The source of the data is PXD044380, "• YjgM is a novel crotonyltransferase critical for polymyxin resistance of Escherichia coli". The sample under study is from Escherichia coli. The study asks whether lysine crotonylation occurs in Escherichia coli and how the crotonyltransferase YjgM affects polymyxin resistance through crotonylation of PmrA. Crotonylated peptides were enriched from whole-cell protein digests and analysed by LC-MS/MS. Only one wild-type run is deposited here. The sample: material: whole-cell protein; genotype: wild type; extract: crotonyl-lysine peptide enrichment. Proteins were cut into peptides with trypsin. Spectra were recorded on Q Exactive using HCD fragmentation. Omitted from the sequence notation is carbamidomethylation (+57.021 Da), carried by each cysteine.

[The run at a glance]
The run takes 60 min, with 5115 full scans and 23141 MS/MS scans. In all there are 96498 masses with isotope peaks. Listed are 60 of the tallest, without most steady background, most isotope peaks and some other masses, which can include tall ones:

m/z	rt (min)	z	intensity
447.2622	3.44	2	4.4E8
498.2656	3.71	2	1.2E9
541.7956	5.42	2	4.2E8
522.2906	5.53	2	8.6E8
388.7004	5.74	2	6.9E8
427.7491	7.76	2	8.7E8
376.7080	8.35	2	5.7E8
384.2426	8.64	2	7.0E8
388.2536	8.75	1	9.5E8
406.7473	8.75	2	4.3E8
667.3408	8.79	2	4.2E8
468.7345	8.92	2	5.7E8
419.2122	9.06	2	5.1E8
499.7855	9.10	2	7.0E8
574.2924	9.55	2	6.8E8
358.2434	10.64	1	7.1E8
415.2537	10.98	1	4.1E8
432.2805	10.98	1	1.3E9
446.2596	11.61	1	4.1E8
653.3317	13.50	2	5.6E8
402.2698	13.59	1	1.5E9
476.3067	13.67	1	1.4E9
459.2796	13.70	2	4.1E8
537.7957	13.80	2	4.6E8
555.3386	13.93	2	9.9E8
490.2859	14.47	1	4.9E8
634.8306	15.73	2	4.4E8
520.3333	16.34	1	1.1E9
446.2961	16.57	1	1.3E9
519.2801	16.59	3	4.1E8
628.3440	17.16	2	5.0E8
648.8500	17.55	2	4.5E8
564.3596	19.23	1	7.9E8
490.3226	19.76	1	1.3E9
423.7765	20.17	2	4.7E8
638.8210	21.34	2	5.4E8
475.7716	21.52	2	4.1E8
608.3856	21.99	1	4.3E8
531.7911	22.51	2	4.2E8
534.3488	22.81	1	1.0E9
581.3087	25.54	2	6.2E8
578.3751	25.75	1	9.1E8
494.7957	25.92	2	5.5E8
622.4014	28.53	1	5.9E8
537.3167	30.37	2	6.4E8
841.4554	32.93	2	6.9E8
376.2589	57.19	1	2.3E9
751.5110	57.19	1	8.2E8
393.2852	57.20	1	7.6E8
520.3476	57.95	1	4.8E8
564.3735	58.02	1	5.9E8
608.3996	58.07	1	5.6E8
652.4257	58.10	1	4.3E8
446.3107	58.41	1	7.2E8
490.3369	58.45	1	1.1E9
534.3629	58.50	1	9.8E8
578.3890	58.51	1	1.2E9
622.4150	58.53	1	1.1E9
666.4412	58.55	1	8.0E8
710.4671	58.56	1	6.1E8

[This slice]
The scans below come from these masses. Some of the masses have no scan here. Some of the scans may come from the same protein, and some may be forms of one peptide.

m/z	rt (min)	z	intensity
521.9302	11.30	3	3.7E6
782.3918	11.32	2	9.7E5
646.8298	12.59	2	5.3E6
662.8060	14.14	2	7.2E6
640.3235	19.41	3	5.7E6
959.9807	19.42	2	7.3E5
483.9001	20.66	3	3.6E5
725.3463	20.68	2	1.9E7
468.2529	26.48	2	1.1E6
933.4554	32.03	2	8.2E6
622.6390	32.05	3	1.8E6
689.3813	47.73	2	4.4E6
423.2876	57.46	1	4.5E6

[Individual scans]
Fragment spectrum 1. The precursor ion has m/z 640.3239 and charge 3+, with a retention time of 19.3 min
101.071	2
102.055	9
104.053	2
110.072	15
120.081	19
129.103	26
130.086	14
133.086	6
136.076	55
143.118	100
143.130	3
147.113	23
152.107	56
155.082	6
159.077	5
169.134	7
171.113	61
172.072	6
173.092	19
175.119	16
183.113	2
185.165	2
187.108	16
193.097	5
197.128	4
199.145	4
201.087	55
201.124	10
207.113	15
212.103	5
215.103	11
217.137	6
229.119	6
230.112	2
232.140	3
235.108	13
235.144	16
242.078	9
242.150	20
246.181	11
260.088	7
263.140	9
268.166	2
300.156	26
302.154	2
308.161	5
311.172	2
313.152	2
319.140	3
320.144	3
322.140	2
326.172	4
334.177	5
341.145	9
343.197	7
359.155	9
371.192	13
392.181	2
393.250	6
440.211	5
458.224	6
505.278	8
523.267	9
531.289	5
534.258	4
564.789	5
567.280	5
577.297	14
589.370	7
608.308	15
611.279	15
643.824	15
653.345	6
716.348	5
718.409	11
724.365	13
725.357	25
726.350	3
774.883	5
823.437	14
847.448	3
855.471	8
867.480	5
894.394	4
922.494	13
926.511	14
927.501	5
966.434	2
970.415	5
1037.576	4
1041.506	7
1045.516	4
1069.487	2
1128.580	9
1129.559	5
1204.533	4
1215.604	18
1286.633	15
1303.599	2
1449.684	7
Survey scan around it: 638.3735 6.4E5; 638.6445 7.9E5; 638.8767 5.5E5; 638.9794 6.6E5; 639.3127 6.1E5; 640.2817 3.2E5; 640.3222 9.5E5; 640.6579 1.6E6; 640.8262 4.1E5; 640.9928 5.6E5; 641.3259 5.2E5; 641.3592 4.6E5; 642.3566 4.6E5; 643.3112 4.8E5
Likeliest peptide: AVAEVYASSDAHEK(+68.03)FVK [99%]
Protein: Catalase-peroxidase (katG, P13029) (or a close relative)
Peak annotations: 102.055 immonium E; 110.072 immonium H; 120.081 immonium F; 129.103 y1-H2O; 130.086 y1-NH3; 136.076 immonium Y; 143.118 a2; 147.113 y1; 159.077 internal-AS; 171.113 b2; 173.092 internal-AE-CO; 197.128 y3 2+; 201.087 internal-AE; 201.124 internal-EV-CO; 207.113 internal-YA-CO; 229.119 internal-EV; 235.108 internal-YA; 235.144 internal-VY-CO; 242.150 b3; 246.181 y2; 263.140 internal-VY; 300.156 internal-VAE; 308.161 internal-EK(+68.03)-H2O; 322.140 internal-YAS; 326.172 internal-EK(+68.03); 334.177 internal-VYA; 343.197 a4; 371.192 b4; 392.181 internal-EVY; 393.250 y3; 564.789 y9 2+; 589.370 y4; 608.308 y10 2+; 643.824 y11 2+; 716.348 y12-H2O 2+; 718.409 y5; 725.357 y12 2+; 774.883 y13 2+; 855.471 y6; 926.511 y7; 1128.580 y9; 1215.604 y10; 1286.633 y11; 1449.684 y12

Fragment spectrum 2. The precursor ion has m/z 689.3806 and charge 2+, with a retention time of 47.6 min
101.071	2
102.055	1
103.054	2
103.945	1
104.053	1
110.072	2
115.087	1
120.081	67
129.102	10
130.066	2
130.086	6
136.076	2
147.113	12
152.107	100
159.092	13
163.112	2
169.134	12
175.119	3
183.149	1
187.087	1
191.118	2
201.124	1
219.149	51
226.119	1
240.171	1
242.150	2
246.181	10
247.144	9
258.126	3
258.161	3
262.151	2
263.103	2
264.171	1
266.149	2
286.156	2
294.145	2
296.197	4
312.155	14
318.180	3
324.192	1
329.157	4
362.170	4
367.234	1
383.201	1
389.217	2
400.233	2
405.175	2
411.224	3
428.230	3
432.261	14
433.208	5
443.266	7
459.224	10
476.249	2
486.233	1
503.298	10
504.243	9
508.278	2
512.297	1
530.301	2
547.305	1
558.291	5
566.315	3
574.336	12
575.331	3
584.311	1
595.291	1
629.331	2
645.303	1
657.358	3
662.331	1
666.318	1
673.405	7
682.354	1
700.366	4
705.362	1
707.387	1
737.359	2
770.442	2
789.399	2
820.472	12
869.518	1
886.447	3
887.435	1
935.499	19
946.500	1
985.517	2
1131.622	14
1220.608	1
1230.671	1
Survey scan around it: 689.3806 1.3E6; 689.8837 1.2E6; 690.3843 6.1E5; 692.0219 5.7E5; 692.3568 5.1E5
Likeliest peptide: FVK(+68.03)DFVAAWVK [99%]
Protein: Catalase-peroxidase (katG, P13029) (or a close relative)
Peak annotations: 120.081 immonium F; 129.102 y1-H2O; 130.086 y1-NH3; 147.113 y1; 159.092 immonium W; 219.149 a2; 242.150 internal-VAA; 246.181 y2; 247.144 b2; 258.126 internal-AW; 258.161 internal-WV-CO; 263.103 internal-DF; 286.156 internal-WV; 296.197 internal-VK(+68.03); 312.155 internal-K(+68.03)D; 318.180 internal-FVA; 362.170 internal-DFV; 389.217 internal-FVAA; 411.224 internal-VK(+68.03)D; 428.230 internal-VAAW; 432.261 y3; 433.208 internal-DFVA; 443.266 b3; 459.224 internal-K(+68.03)DF; 503.298 y4; 530.301 a4; 558.291 b4; 566.315 y9 2+; 574.336 y5; 673.405 y6; 705.362 b5; 820.472 y7; 935.499 y8; 946.500 b8; 1131.622 y9

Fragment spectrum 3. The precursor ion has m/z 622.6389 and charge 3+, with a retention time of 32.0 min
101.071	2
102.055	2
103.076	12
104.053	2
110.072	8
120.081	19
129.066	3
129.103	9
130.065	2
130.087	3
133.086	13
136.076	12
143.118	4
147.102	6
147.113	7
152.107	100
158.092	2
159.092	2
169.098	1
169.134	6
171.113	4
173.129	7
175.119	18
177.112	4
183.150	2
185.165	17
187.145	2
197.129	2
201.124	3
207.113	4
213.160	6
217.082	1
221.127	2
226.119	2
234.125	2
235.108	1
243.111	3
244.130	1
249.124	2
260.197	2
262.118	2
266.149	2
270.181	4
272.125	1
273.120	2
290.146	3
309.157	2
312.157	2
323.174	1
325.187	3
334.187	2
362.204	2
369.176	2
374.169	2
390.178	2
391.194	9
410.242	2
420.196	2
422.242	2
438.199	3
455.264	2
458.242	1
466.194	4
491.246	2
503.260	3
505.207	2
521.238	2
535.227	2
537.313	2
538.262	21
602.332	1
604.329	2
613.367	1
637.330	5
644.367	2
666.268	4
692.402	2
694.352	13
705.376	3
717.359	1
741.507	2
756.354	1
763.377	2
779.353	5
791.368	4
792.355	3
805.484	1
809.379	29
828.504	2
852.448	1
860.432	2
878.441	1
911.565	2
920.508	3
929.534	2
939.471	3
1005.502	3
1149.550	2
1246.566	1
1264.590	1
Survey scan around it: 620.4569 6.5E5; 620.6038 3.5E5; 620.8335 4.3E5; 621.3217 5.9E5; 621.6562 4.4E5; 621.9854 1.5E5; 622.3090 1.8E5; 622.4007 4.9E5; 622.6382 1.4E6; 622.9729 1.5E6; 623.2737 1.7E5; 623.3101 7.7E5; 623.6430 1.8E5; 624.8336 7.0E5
Likeliest peptide: VLGANFDGSK(+68.03)N(+0.98)GVFTDR [90%]
Protein: Catalase-peroxidase (katG, P13029) (or a close relative)
Peak annotations: 120.081 immonium F; 158.092 y1-NH3; 175.119 y1; 185.165 a2; 213.160 b2; 243.111 internal-GAN; 270.181 b3; 272.125 internal-N(+0.98)GV; 273.120 y2-NH3; 290.146 y2; 369.176 internal-K(+68.03)N(+0.98)G; 374.169 y3-NH3; 390.178 internal-GANF; 391.194 y3; 455.264 b5; 503.260 y8 2+; 521.238 y4-NH3; 538.262 y4; 602.332 b6; 637.330 y5; 694.352 y6; 717.359 b7; 791.368 y7-H2O; 792.355 y7-NH3; 809.379 y7; 1005.502 y8; 1149.550 y10; 1246.566 y11-H2O; 1264.590 y11

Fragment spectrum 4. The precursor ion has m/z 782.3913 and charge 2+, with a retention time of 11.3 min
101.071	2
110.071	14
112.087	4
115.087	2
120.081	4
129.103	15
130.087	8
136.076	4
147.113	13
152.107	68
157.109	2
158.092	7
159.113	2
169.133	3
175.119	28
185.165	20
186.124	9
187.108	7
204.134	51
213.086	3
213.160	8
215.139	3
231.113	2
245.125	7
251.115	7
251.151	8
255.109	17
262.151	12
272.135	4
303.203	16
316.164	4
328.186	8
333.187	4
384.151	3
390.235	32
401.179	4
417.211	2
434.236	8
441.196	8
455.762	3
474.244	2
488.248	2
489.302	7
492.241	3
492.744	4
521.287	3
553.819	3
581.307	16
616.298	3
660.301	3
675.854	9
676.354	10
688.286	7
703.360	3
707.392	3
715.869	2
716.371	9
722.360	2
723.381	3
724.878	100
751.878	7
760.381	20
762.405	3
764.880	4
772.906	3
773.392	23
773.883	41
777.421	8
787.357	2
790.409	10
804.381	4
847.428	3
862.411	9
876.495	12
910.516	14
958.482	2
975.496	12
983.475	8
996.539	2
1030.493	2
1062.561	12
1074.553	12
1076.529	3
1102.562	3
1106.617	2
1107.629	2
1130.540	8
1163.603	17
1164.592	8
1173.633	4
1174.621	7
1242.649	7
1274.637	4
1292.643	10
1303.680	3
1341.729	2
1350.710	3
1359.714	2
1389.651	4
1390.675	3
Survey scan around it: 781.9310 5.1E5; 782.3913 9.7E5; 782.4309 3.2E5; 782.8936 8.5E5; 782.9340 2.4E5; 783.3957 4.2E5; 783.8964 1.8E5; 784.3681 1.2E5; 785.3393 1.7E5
Likeliest peptide: DRETGEVK(+68.03)FTASR [99%]
Protein: Catalase-peroxidase (katG, P13029)
Peak annotations: 112.087 immonium R-NH3; 120.081 immonium F; 157.109 y1-H2O; 158.092 y1-NH3; 175.119 y1; 245.125 y2-NH3; 255.109 b2-NH3; 262.151 y2; 272.135 b2; 316.164 y3-NH3; 333.187 y3; 384.151 b3-NH3; 401.179 b3; 417.211 y4-NH3; 434.236 y4; 492.241 b8 2+; 492.744 b8 2+ 13C; 581.307 y5; 616.298 b10 2+; 688.286 b6; 715.869 y12-H2O 2+; 716.371 y12-NH3 2+; 724.878 y12 2+; 773.392 precursor-H2O 2+; 773.883 precursor-NH3 2+; 777.421 y6; 787.357 b7; 876.495 y7; 983.475 b8; 1062.561 y9; 1130.540 b9; 1163.603 y10; 1274.637 y11-H2O; 1292.643 y11; 1389.651 b12

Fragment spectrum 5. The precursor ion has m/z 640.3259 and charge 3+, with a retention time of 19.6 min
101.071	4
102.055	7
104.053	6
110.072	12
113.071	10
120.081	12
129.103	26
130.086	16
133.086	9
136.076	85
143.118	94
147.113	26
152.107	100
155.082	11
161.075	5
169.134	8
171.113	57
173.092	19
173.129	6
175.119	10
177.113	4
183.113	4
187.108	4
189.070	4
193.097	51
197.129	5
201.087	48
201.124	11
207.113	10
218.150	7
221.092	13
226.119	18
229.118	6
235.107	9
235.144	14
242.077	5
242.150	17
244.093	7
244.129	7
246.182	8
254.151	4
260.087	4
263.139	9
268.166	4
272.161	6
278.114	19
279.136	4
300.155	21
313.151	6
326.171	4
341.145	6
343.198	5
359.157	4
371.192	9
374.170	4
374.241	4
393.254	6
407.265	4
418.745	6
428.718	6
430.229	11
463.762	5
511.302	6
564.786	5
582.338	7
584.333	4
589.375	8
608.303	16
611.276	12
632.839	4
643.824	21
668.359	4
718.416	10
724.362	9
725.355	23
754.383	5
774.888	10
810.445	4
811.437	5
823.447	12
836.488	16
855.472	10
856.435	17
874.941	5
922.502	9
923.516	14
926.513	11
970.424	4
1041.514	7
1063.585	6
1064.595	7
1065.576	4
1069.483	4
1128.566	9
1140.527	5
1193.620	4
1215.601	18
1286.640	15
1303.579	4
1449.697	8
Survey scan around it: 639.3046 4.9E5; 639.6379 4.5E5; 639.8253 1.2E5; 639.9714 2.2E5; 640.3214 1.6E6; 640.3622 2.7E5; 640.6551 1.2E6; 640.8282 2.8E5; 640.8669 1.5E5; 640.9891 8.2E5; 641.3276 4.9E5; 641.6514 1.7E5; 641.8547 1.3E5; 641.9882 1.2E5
The same precursor as scan 1 and at about the same time. The peaks in common include that scan's y9 2+, y10, y10 2+, y11, y11 2+, y12, y12 2+ and y13 2+.
Likeliest peptide: AVAEVYASSDAHEK(+68.03)FVK [99%]
Protein: Catalase-peroxidase (katG, P13029) (or a close relative)
Peak annotations: 102.055 immonium E; 110.072 immonium H; 120.081 immonium F; 129.103 y1-H2O; 130.086 y1-NH3; 136.076 immonium Y; 143.118 a2; 147.113 y1; 171.113 b2; 173.092 internal-AE-CO; 197.129 y3 2+; 201.087 internal-AE; 201.124 internal-EV-CO; 207.113 internal-YA-CO; 229.118 internal-EV; 235.107 internal-YA; 235.144 internal-VY-CO; 242.150 b3; 246.182 y2; 263.139 internal-VY; 300.155 internal-VAE; 326.171 internal-EK(+68.03); 343.198 a4; 371.192 b4; 393.254 y3; 463.762 y7 2+; 564.786 y9 2+; 589.375 y4; 608.303 y10 2+; 643.824 y11 2+; 718.416 y5; 725.355 y12 2+; 774.888 y13 2+; 855.472 y6; 874.941 y15 2+; 926.513 y7; 1128.566 y9; 1215.601 y10; 1286.640 y11; 1449.697 y12

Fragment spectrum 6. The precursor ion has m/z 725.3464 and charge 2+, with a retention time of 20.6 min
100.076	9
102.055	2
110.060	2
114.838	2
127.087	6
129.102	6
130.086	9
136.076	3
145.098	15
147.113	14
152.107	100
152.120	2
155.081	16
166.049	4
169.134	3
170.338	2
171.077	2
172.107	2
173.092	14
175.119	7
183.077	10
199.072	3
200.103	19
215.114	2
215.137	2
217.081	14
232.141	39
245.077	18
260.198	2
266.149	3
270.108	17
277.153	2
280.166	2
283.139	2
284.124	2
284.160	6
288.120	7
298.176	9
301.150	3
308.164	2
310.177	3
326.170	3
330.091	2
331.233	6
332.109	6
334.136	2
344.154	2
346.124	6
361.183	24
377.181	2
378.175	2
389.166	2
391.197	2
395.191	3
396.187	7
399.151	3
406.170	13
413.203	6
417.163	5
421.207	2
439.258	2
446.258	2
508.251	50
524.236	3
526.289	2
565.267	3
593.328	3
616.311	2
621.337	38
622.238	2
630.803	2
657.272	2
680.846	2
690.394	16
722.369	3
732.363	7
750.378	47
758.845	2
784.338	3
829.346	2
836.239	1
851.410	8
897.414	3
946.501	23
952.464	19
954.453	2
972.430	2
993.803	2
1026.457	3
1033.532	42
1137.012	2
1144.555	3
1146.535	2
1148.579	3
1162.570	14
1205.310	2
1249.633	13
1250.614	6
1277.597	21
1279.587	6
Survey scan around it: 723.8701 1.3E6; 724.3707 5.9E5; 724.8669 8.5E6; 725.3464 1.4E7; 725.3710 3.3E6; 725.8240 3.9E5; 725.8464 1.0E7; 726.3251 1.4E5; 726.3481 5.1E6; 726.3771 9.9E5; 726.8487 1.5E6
Likeliest peptide: ATDESK(+68.03)ELFEGR [99%]
Protein: Catalase-peroxidase (katG, P13029) (or a close relative)
Peak annotations: 102.055 immonium E; 145.098 a2; 155.081 b2-H2O; 173.092 b2; 175.119 y1; 199.072 internal-TD-H2O; 215.114 y2-NH3; 217.081 internal-TD; 232.141 y2; 245.077 internal-DE; 266.149 internal-SK(+68.03)-H2O; 270.108 b3-H2O; 284.160 internal-SK(+68.03); 288.120 b3; 298.176 internal-K(+68.03)E-CO; 308.164 internal-K(+68.03)E-H2O; 326.170 internal-K(+68.03)E; 332.109 internal-DES; 344.154 y3-NH3; 346.124 internal-TDE; 361.183 y3; 389.166 a4; 395.191 internal-ESK(+68.03)-H2O; 399.151 b4-H2O; 413.203 internal-ESK(+68.03); 417.163 b4; 439.258 internal-K(+68.03)EL; 508.251 y4; 526.289 internal-SK(+68.03)EL; 621.337 y5; 732.363 y6-H2O; 750.378 y6; 946.501 y7; 1033.532 y8; 1144.555 y9-H2O; 1162.570 y9; 1277.597 y10

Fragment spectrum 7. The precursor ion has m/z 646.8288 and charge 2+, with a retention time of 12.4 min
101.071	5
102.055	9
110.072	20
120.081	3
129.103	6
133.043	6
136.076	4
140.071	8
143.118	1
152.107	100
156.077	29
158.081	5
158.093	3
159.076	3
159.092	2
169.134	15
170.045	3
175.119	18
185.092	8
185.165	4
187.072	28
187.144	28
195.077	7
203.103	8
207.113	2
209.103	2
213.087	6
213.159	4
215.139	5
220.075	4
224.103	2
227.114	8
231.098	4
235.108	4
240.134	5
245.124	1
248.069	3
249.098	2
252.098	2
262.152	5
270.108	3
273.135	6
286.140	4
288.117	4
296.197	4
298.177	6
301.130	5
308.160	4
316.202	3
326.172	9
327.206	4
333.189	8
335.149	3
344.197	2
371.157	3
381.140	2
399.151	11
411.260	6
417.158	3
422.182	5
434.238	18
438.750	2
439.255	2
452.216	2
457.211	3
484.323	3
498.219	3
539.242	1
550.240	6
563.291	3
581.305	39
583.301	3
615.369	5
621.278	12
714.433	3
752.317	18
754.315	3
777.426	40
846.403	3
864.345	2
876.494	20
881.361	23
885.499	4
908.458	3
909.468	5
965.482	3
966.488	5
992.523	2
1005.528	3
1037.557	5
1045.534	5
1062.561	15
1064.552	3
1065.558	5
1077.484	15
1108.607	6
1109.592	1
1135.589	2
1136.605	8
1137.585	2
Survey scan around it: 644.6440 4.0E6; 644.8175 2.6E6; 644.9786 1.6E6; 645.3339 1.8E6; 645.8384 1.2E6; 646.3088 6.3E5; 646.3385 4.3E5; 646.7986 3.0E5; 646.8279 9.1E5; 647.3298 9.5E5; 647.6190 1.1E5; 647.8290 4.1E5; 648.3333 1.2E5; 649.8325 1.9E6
Compared with scan 4, this peptide measures about 271.12 Da lighter. Shared peaks include scan 4's y1, y2, y3, y4, y5, y6, y7 and y9. Shifted by that mass: scan 4's b6 to 417.158 (b4 here).
Likeliest peptide: ETGEVK(+68.03)FTASR [99%]
Protein: Catalase-peroxidase (katG, P13029)
Peak annotations: 102.055 a1; 120.081 immonium F; 158.093 y1-NH3; 175.119 y1; 203.103 a2; 213.087 b2-H2O; 231.098 b2; 245.124 y2-NH3; 262.152 y2; 270.108 b3-H2O; 286.140 internal-GEV; 288.117 b3; 333.189 y3; 399.151 b4-H2O; 417.158 b4; 434.238 y4; 438.750 y7 2+; 439.255 y7 2+ 13C; 498.219 b5-H2O; 563.291 y5-H2O; 581.305 y5; 777.426 y6; 876.494 y7; 1005.528 y8; 1045.534 y9-NH3; 1062.561 y9

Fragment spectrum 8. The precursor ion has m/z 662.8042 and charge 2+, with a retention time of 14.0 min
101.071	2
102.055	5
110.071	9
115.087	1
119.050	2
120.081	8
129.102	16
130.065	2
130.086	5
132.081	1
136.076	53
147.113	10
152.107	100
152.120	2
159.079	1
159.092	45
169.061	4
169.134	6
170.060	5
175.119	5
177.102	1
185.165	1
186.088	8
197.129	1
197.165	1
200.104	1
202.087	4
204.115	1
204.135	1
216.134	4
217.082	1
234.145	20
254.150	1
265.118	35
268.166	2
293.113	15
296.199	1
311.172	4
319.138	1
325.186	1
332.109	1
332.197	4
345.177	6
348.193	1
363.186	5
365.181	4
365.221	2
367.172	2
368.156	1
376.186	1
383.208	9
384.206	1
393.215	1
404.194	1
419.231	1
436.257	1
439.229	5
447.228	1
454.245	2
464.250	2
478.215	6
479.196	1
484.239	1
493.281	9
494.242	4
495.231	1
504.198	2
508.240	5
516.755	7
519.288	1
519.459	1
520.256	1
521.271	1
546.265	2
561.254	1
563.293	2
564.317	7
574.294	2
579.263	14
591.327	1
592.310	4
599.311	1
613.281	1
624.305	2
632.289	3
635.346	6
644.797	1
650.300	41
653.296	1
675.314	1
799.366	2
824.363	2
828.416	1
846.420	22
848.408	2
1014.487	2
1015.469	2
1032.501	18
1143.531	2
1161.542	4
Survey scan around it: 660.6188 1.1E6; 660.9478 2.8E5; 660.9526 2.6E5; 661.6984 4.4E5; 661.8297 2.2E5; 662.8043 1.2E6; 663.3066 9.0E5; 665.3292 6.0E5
Likeliest peptide: YEWK(+68.03)ATDESK [99%]
Protein: Catalase-peroxidase (katG, P13029) (or a close relative)
Peak annotations: 102.055 immonium E; 129.102 y1-H2O; 130.086 y1-NH3; 136.076 immonium Y; 147.113 y1; 159.092 immonium W; 216.134 y2-H2O; 217.082 internal-TD; 234.145 y2; 265.118 a2; 268.166 internal-K(+68.03)A; 293.113 b2; 332.109 internal-DES; 345.177 y3-H2O; 363.186 y3; 383.208 internal-WK(+68.03); 454.245 internal-WK(+68.03)A; 478.215 y4; 479.196 b3; 484.239 internal-K(+68.03)ATD; 508.240 y8-NH3 2+; 516.755 y8 2+; 561.254 y5-H2O; 579.263 y5; 632.289 y6-H2O; 650.300 y6; 675.314 b4; 828.416 y7-H2O; 846.420 y7; 1014.487 y8-H2O; 1015.469 y8-NH3; 1032.501 y8; 1143.531 y9-H2O; 1161.542 y9

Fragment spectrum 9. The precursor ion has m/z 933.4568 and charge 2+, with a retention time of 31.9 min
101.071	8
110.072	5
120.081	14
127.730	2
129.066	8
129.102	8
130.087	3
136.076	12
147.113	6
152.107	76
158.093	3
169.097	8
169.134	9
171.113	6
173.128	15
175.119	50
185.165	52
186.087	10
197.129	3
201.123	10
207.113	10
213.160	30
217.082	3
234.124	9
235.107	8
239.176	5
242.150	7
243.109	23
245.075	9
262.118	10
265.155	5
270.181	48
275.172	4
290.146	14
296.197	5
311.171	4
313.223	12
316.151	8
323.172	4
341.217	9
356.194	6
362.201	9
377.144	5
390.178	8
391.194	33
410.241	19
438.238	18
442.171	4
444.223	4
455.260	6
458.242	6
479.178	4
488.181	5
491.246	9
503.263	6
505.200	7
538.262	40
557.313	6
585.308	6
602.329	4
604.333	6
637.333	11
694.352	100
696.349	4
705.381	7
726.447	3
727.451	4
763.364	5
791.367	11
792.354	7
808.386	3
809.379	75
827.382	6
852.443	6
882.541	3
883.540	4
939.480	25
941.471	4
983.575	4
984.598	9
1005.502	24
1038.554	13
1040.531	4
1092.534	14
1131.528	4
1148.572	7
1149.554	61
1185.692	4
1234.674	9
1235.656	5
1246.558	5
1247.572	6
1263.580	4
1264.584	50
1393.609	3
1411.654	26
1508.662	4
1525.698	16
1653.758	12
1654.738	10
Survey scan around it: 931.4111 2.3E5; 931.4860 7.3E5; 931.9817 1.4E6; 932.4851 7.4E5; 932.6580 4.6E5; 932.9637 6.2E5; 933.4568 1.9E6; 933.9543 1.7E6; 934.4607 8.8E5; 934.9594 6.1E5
Same neutral mass as scan 3, at another charge and at about the same time. Shared peaks include that scan's y3, y4, y5, y6, y7, y8, y10 and y11.
Likeliest peptide: VLGANFDGSK(+68.03)N(+0.98)GVFTDR [90%]
Protein: Catalase-peroxidase (katG, P13029) (or a close relative)
Peak annotations: 101.071 internal-GA-CO; 120.081 immonium F; 129.066 internal-GA; 158.093 y1-NH3; 171.113 internal-LG; 175.119 y1; 185.165 a2; 186.087 internal-AN; 213.160 b2; 217.082 internal-TD; 234.124 internal-NF-CO; 242.150 internal-LGA; 243.109 internal-GAN; 262.118 internal-NF; 270.181 b3; 290.146 y2; 313.223 a4; 341.217 b4; 356.194 internal-LGAN; 377.144 internal-NFD; 390.178 internal-GANF; 391.194 y3; 438.238 b5-NH3; 455.260 b5; 538.262 y4; 585.308 b6-NH3; 602.329 b6; 637.333 y5; 694.352 y6; 791.367 y7-H2O; 792.354 y7-NH3; 809.379 y7; 827.382 y15 2+; 1005.502 y8; 1092.534 y9; 1149.554 y10; 1246.558 y11-H2O; 1247.572 y11-H2O 13C; 1264.584 y11; 1411.654 y12; 1508.662 y13-NH3; 1525.698 y13; 1653.758 y15

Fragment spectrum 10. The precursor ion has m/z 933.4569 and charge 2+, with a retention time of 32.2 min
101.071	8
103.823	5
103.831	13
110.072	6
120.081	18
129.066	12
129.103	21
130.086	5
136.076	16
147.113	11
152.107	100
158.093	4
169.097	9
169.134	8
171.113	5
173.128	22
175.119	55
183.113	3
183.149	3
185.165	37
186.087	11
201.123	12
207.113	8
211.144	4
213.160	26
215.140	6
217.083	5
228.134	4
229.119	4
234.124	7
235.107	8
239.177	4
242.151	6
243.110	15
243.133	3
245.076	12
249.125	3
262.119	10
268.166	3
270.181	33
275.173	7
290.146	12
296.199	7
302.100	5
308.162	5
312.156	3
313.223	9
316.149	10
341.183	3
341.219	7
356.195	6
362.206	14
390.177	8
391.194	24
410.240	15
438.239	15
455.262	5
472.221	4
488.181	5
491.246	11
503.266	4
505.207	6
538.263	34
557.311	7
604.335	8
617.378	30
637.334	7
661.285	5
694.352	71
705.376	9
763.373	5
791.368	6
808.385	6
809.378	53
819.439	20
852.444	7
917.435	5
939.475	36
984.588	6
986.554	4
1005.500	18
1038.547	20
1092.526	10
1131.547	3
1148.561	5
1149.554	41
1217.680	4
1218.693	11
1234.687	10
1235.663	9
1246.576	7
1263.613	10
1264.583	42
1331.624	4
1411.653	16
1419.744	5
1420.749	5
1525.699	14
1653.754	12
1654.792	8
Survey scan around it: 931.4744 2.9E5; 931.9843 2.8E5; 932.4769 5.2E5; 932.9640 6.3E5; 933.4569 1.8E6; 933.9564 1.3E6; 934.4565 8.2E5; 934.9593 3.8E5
Same precursor as scan 9 and at about the same time. Recurring here: that scan's y7, y8, y9, y10, y11, y12, y13 and y15.
Likeliest peptide: VLGANFDGSK(+68.03)N(+0.98)GVFTDR [90%]
Protein: Catalase-peroxidase (katG, P13029) (or a close relative)
Peak annotations: 101.071 internal-GA-CO; 120.081 immonium F; 129.066 internal-GA; 158.093 y1-NH3; 171.113 internal-LG; 175.119 y1; 185.165 a2; 186.087 internal-AN; 213.160 b2; 217.083 internal-TD; 234.124 internal-NF-CO; 242.151 internal-LGA; 243.110 internal-GAN; 249.125 internal-FT; 262.119 internal-NF; 270.181 b3; 290.146 y2; 312.156 internal-K(+68.03)N(+0.98); 313.223 a4; 341.183 internal-GSK(+68.03); 341.219 b4; 356.195 internal-LGAN; 390.177 internal-GANF; 391.194 y3; 438.239 b5-NH3; 455.262 b5; 538.263 y4; 637.334 y5; 694.352 y6; 791.368 y7-H2O; 809.378 y7; 1005.500 y8; 1092.526 y9; 1131.547 y10-H2O; 1149.554 y10; 1246.576 y11-H2O; 1264.583 y11; 1411.653 y12; 1525.699 y13; 1653.754 y15

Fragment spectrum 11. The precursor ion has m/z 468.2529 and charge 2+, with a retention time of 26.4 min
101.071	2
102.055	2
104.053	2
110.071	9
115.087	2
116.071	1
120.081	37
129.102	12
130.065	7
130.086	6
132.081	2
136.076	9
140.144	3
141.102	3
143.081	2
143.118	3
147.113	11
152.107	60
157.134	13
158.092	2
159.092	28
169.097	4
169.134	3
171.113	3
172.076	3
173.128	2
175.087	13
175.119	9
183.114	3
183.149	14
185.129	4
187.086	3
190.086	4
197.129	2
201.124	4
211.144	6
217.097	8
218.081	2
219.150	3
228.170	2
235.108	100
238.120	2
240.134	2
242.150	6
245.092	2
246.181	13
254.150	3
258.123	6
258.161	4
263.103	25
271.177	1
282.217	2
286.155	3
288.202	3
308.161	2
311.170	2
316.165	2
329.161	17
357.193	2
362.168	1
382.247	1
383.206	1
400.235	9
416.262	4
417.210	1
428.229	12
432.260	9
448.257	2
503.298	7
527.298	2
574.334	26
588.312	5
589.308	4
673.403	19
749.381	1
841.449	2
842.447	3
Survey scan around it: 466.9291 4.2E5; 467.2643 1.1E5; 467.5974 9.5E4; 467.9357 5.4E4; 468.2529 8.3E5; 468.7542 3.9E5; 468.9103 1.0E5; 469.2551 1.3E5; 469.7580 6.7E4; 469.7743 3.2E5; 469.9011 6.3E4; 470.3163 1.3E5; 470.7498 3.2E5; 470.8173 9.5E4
Against scan 2, this peptide measures about 442.26 Da lighter. The peaks in common include that scan's y1, y2, y3, y4, y5 and y6. Shifted by that mass: that scan's b5 to 263.103 (b2 here).
Likeliest peptide: DFVAAWVK [99%]
Protein: Catalase-peroxidase (katG, P13029) (or a close relative)
Peak annotations: 115.087 internal-AA-CO; 120.081 immonium F; 129.102 y1-H2O; 130.086 y1-NH3; 143.081 internal-AA; 143.118 internal-VA-CO; 147.113 y1; 159.092 immonium W; 171.113 internal-VA; 228.170 y2-H2O; 235.108 a2; 242.150 internal-VAA; 245.092 b2-H2O; 246.181 y2; 258.123 internal-AW; 258.161 internal-WV-CO; 263.103 b2; 286.155 internal-WV; 329.161 internal-AAW; 357.193 internal-AWV; 362.168 b3; 428.229 internal-VAAW; 432.260 y3; 503.298 y4; 574.334 y5; 673.403 y6

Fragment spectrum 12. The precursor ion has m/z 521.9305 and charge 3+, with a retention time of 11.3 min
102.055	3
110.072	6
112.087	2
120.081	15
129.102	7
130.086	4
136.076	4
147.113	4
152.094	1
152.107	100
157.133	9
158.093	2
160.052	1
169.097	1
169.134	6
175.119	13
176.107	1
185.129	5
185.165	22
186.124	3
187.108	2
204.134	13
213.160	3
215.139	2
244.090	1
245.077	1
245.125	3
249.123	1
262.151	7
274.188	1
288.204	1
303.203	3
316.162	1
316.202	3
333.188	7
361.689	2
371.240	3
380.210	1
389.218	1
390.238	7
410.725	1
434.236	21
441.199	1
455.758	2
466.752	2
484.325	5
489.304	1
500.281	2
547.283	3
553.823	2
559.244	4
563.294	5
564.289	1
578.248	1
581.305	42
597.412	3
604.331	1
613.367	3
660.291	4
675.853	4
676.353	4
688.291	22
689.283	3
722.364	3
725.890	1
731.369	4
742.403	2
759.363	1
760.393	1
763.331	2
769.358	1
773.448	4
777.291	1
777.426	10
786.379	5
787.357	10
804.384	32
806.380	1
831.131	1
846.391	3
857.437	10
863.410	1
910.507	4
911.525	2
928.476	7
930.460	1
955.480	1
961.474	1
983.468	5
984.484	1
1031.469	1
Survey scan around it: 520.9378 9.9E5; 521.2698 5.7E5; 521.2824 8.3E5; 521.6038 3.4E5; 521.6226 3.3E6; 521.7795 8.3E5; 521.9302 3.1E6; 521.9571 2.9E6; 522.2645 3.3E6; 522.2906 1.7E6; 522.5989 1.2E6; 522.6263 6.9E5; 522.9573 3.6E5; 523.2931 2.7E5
The same neutral mass as scan 4, at another charge and at about the same time. Recurring here: scan 4's b6, b7, y1, y2, y3, y4, y5 and y6.
Likeliest peptide: DRETGEVK(+68.03)FTASR [99%]
Protein: Catalase-peroxidase (katG, P13029)
Peak annotations: 102.055 immonium E; 112.087 immonium R-NH3; 120.081 immonium F; 158.093 y1-NH3; 175.119 y1; 245.125 y2-NH3; 262.151 y2; 316.162 y3-NH3; 333.188 y3; 380.210 y6-H2O 2+; 389.218 y6 2+; 434.236 y4; 559.244 b5; 563.294 y5-H2O; 581.305 y5; 660.291 a6; 688.291 b6; 759.363 a7; 760.393 y6-NH3; 777.426 y6; 787.357 b7

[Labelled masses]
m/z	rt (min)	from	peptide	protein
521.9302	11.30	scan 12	DRETGEVK(+68.03)FTASR	katG
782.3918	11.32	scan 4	DRETGEVK(+68.03)FTASR	katG
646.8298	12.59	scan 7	ETGEVK(+68.03)FTASR	katG
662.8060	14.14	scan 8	YEWK(+68.03)ATDESK	katG (or a close relative)
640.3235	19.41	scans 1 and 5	AVAEVYASSDAHEK(+68.03)FVK	katG (or a close relative)
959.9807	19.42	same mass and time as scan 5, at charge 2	AVAEVYASSDAHEK(+68.03)FVK	katG (or a close relative)
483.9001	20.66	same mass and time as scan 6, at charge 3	ATDESK(+68.03)ELFEGR	katG (or a close relative)
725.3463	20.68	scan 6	ATDESK(+68.03)ELFEGR	katG (or a close relative)
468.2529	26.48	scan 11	DFVAAWVK	katG (or a close relative)
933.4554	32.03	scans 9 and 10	VLGANFDGSK(+68.03)N(+0.98)GVFTDR	katG (or a close relative)
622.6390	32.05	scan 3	VLGANFDGSK(+68.03)N(+0.98)GVFTDR	katG (or a close relative)
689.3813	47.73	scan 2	FVK(+68.03)DFVAAWVK	katG (or a close relative)
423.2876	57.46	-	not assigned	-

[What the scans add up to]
- Scans 1, 2, 3, 4, 5, 6, 7, 8, 9, 10, 11 and 12: 8 peptides of Catalase-peroxidase (katG, P13029). These scans cover residues 618-634, 651-679 and 692-716 of its 726 residues. 6 of the peptides could also come from a close relative.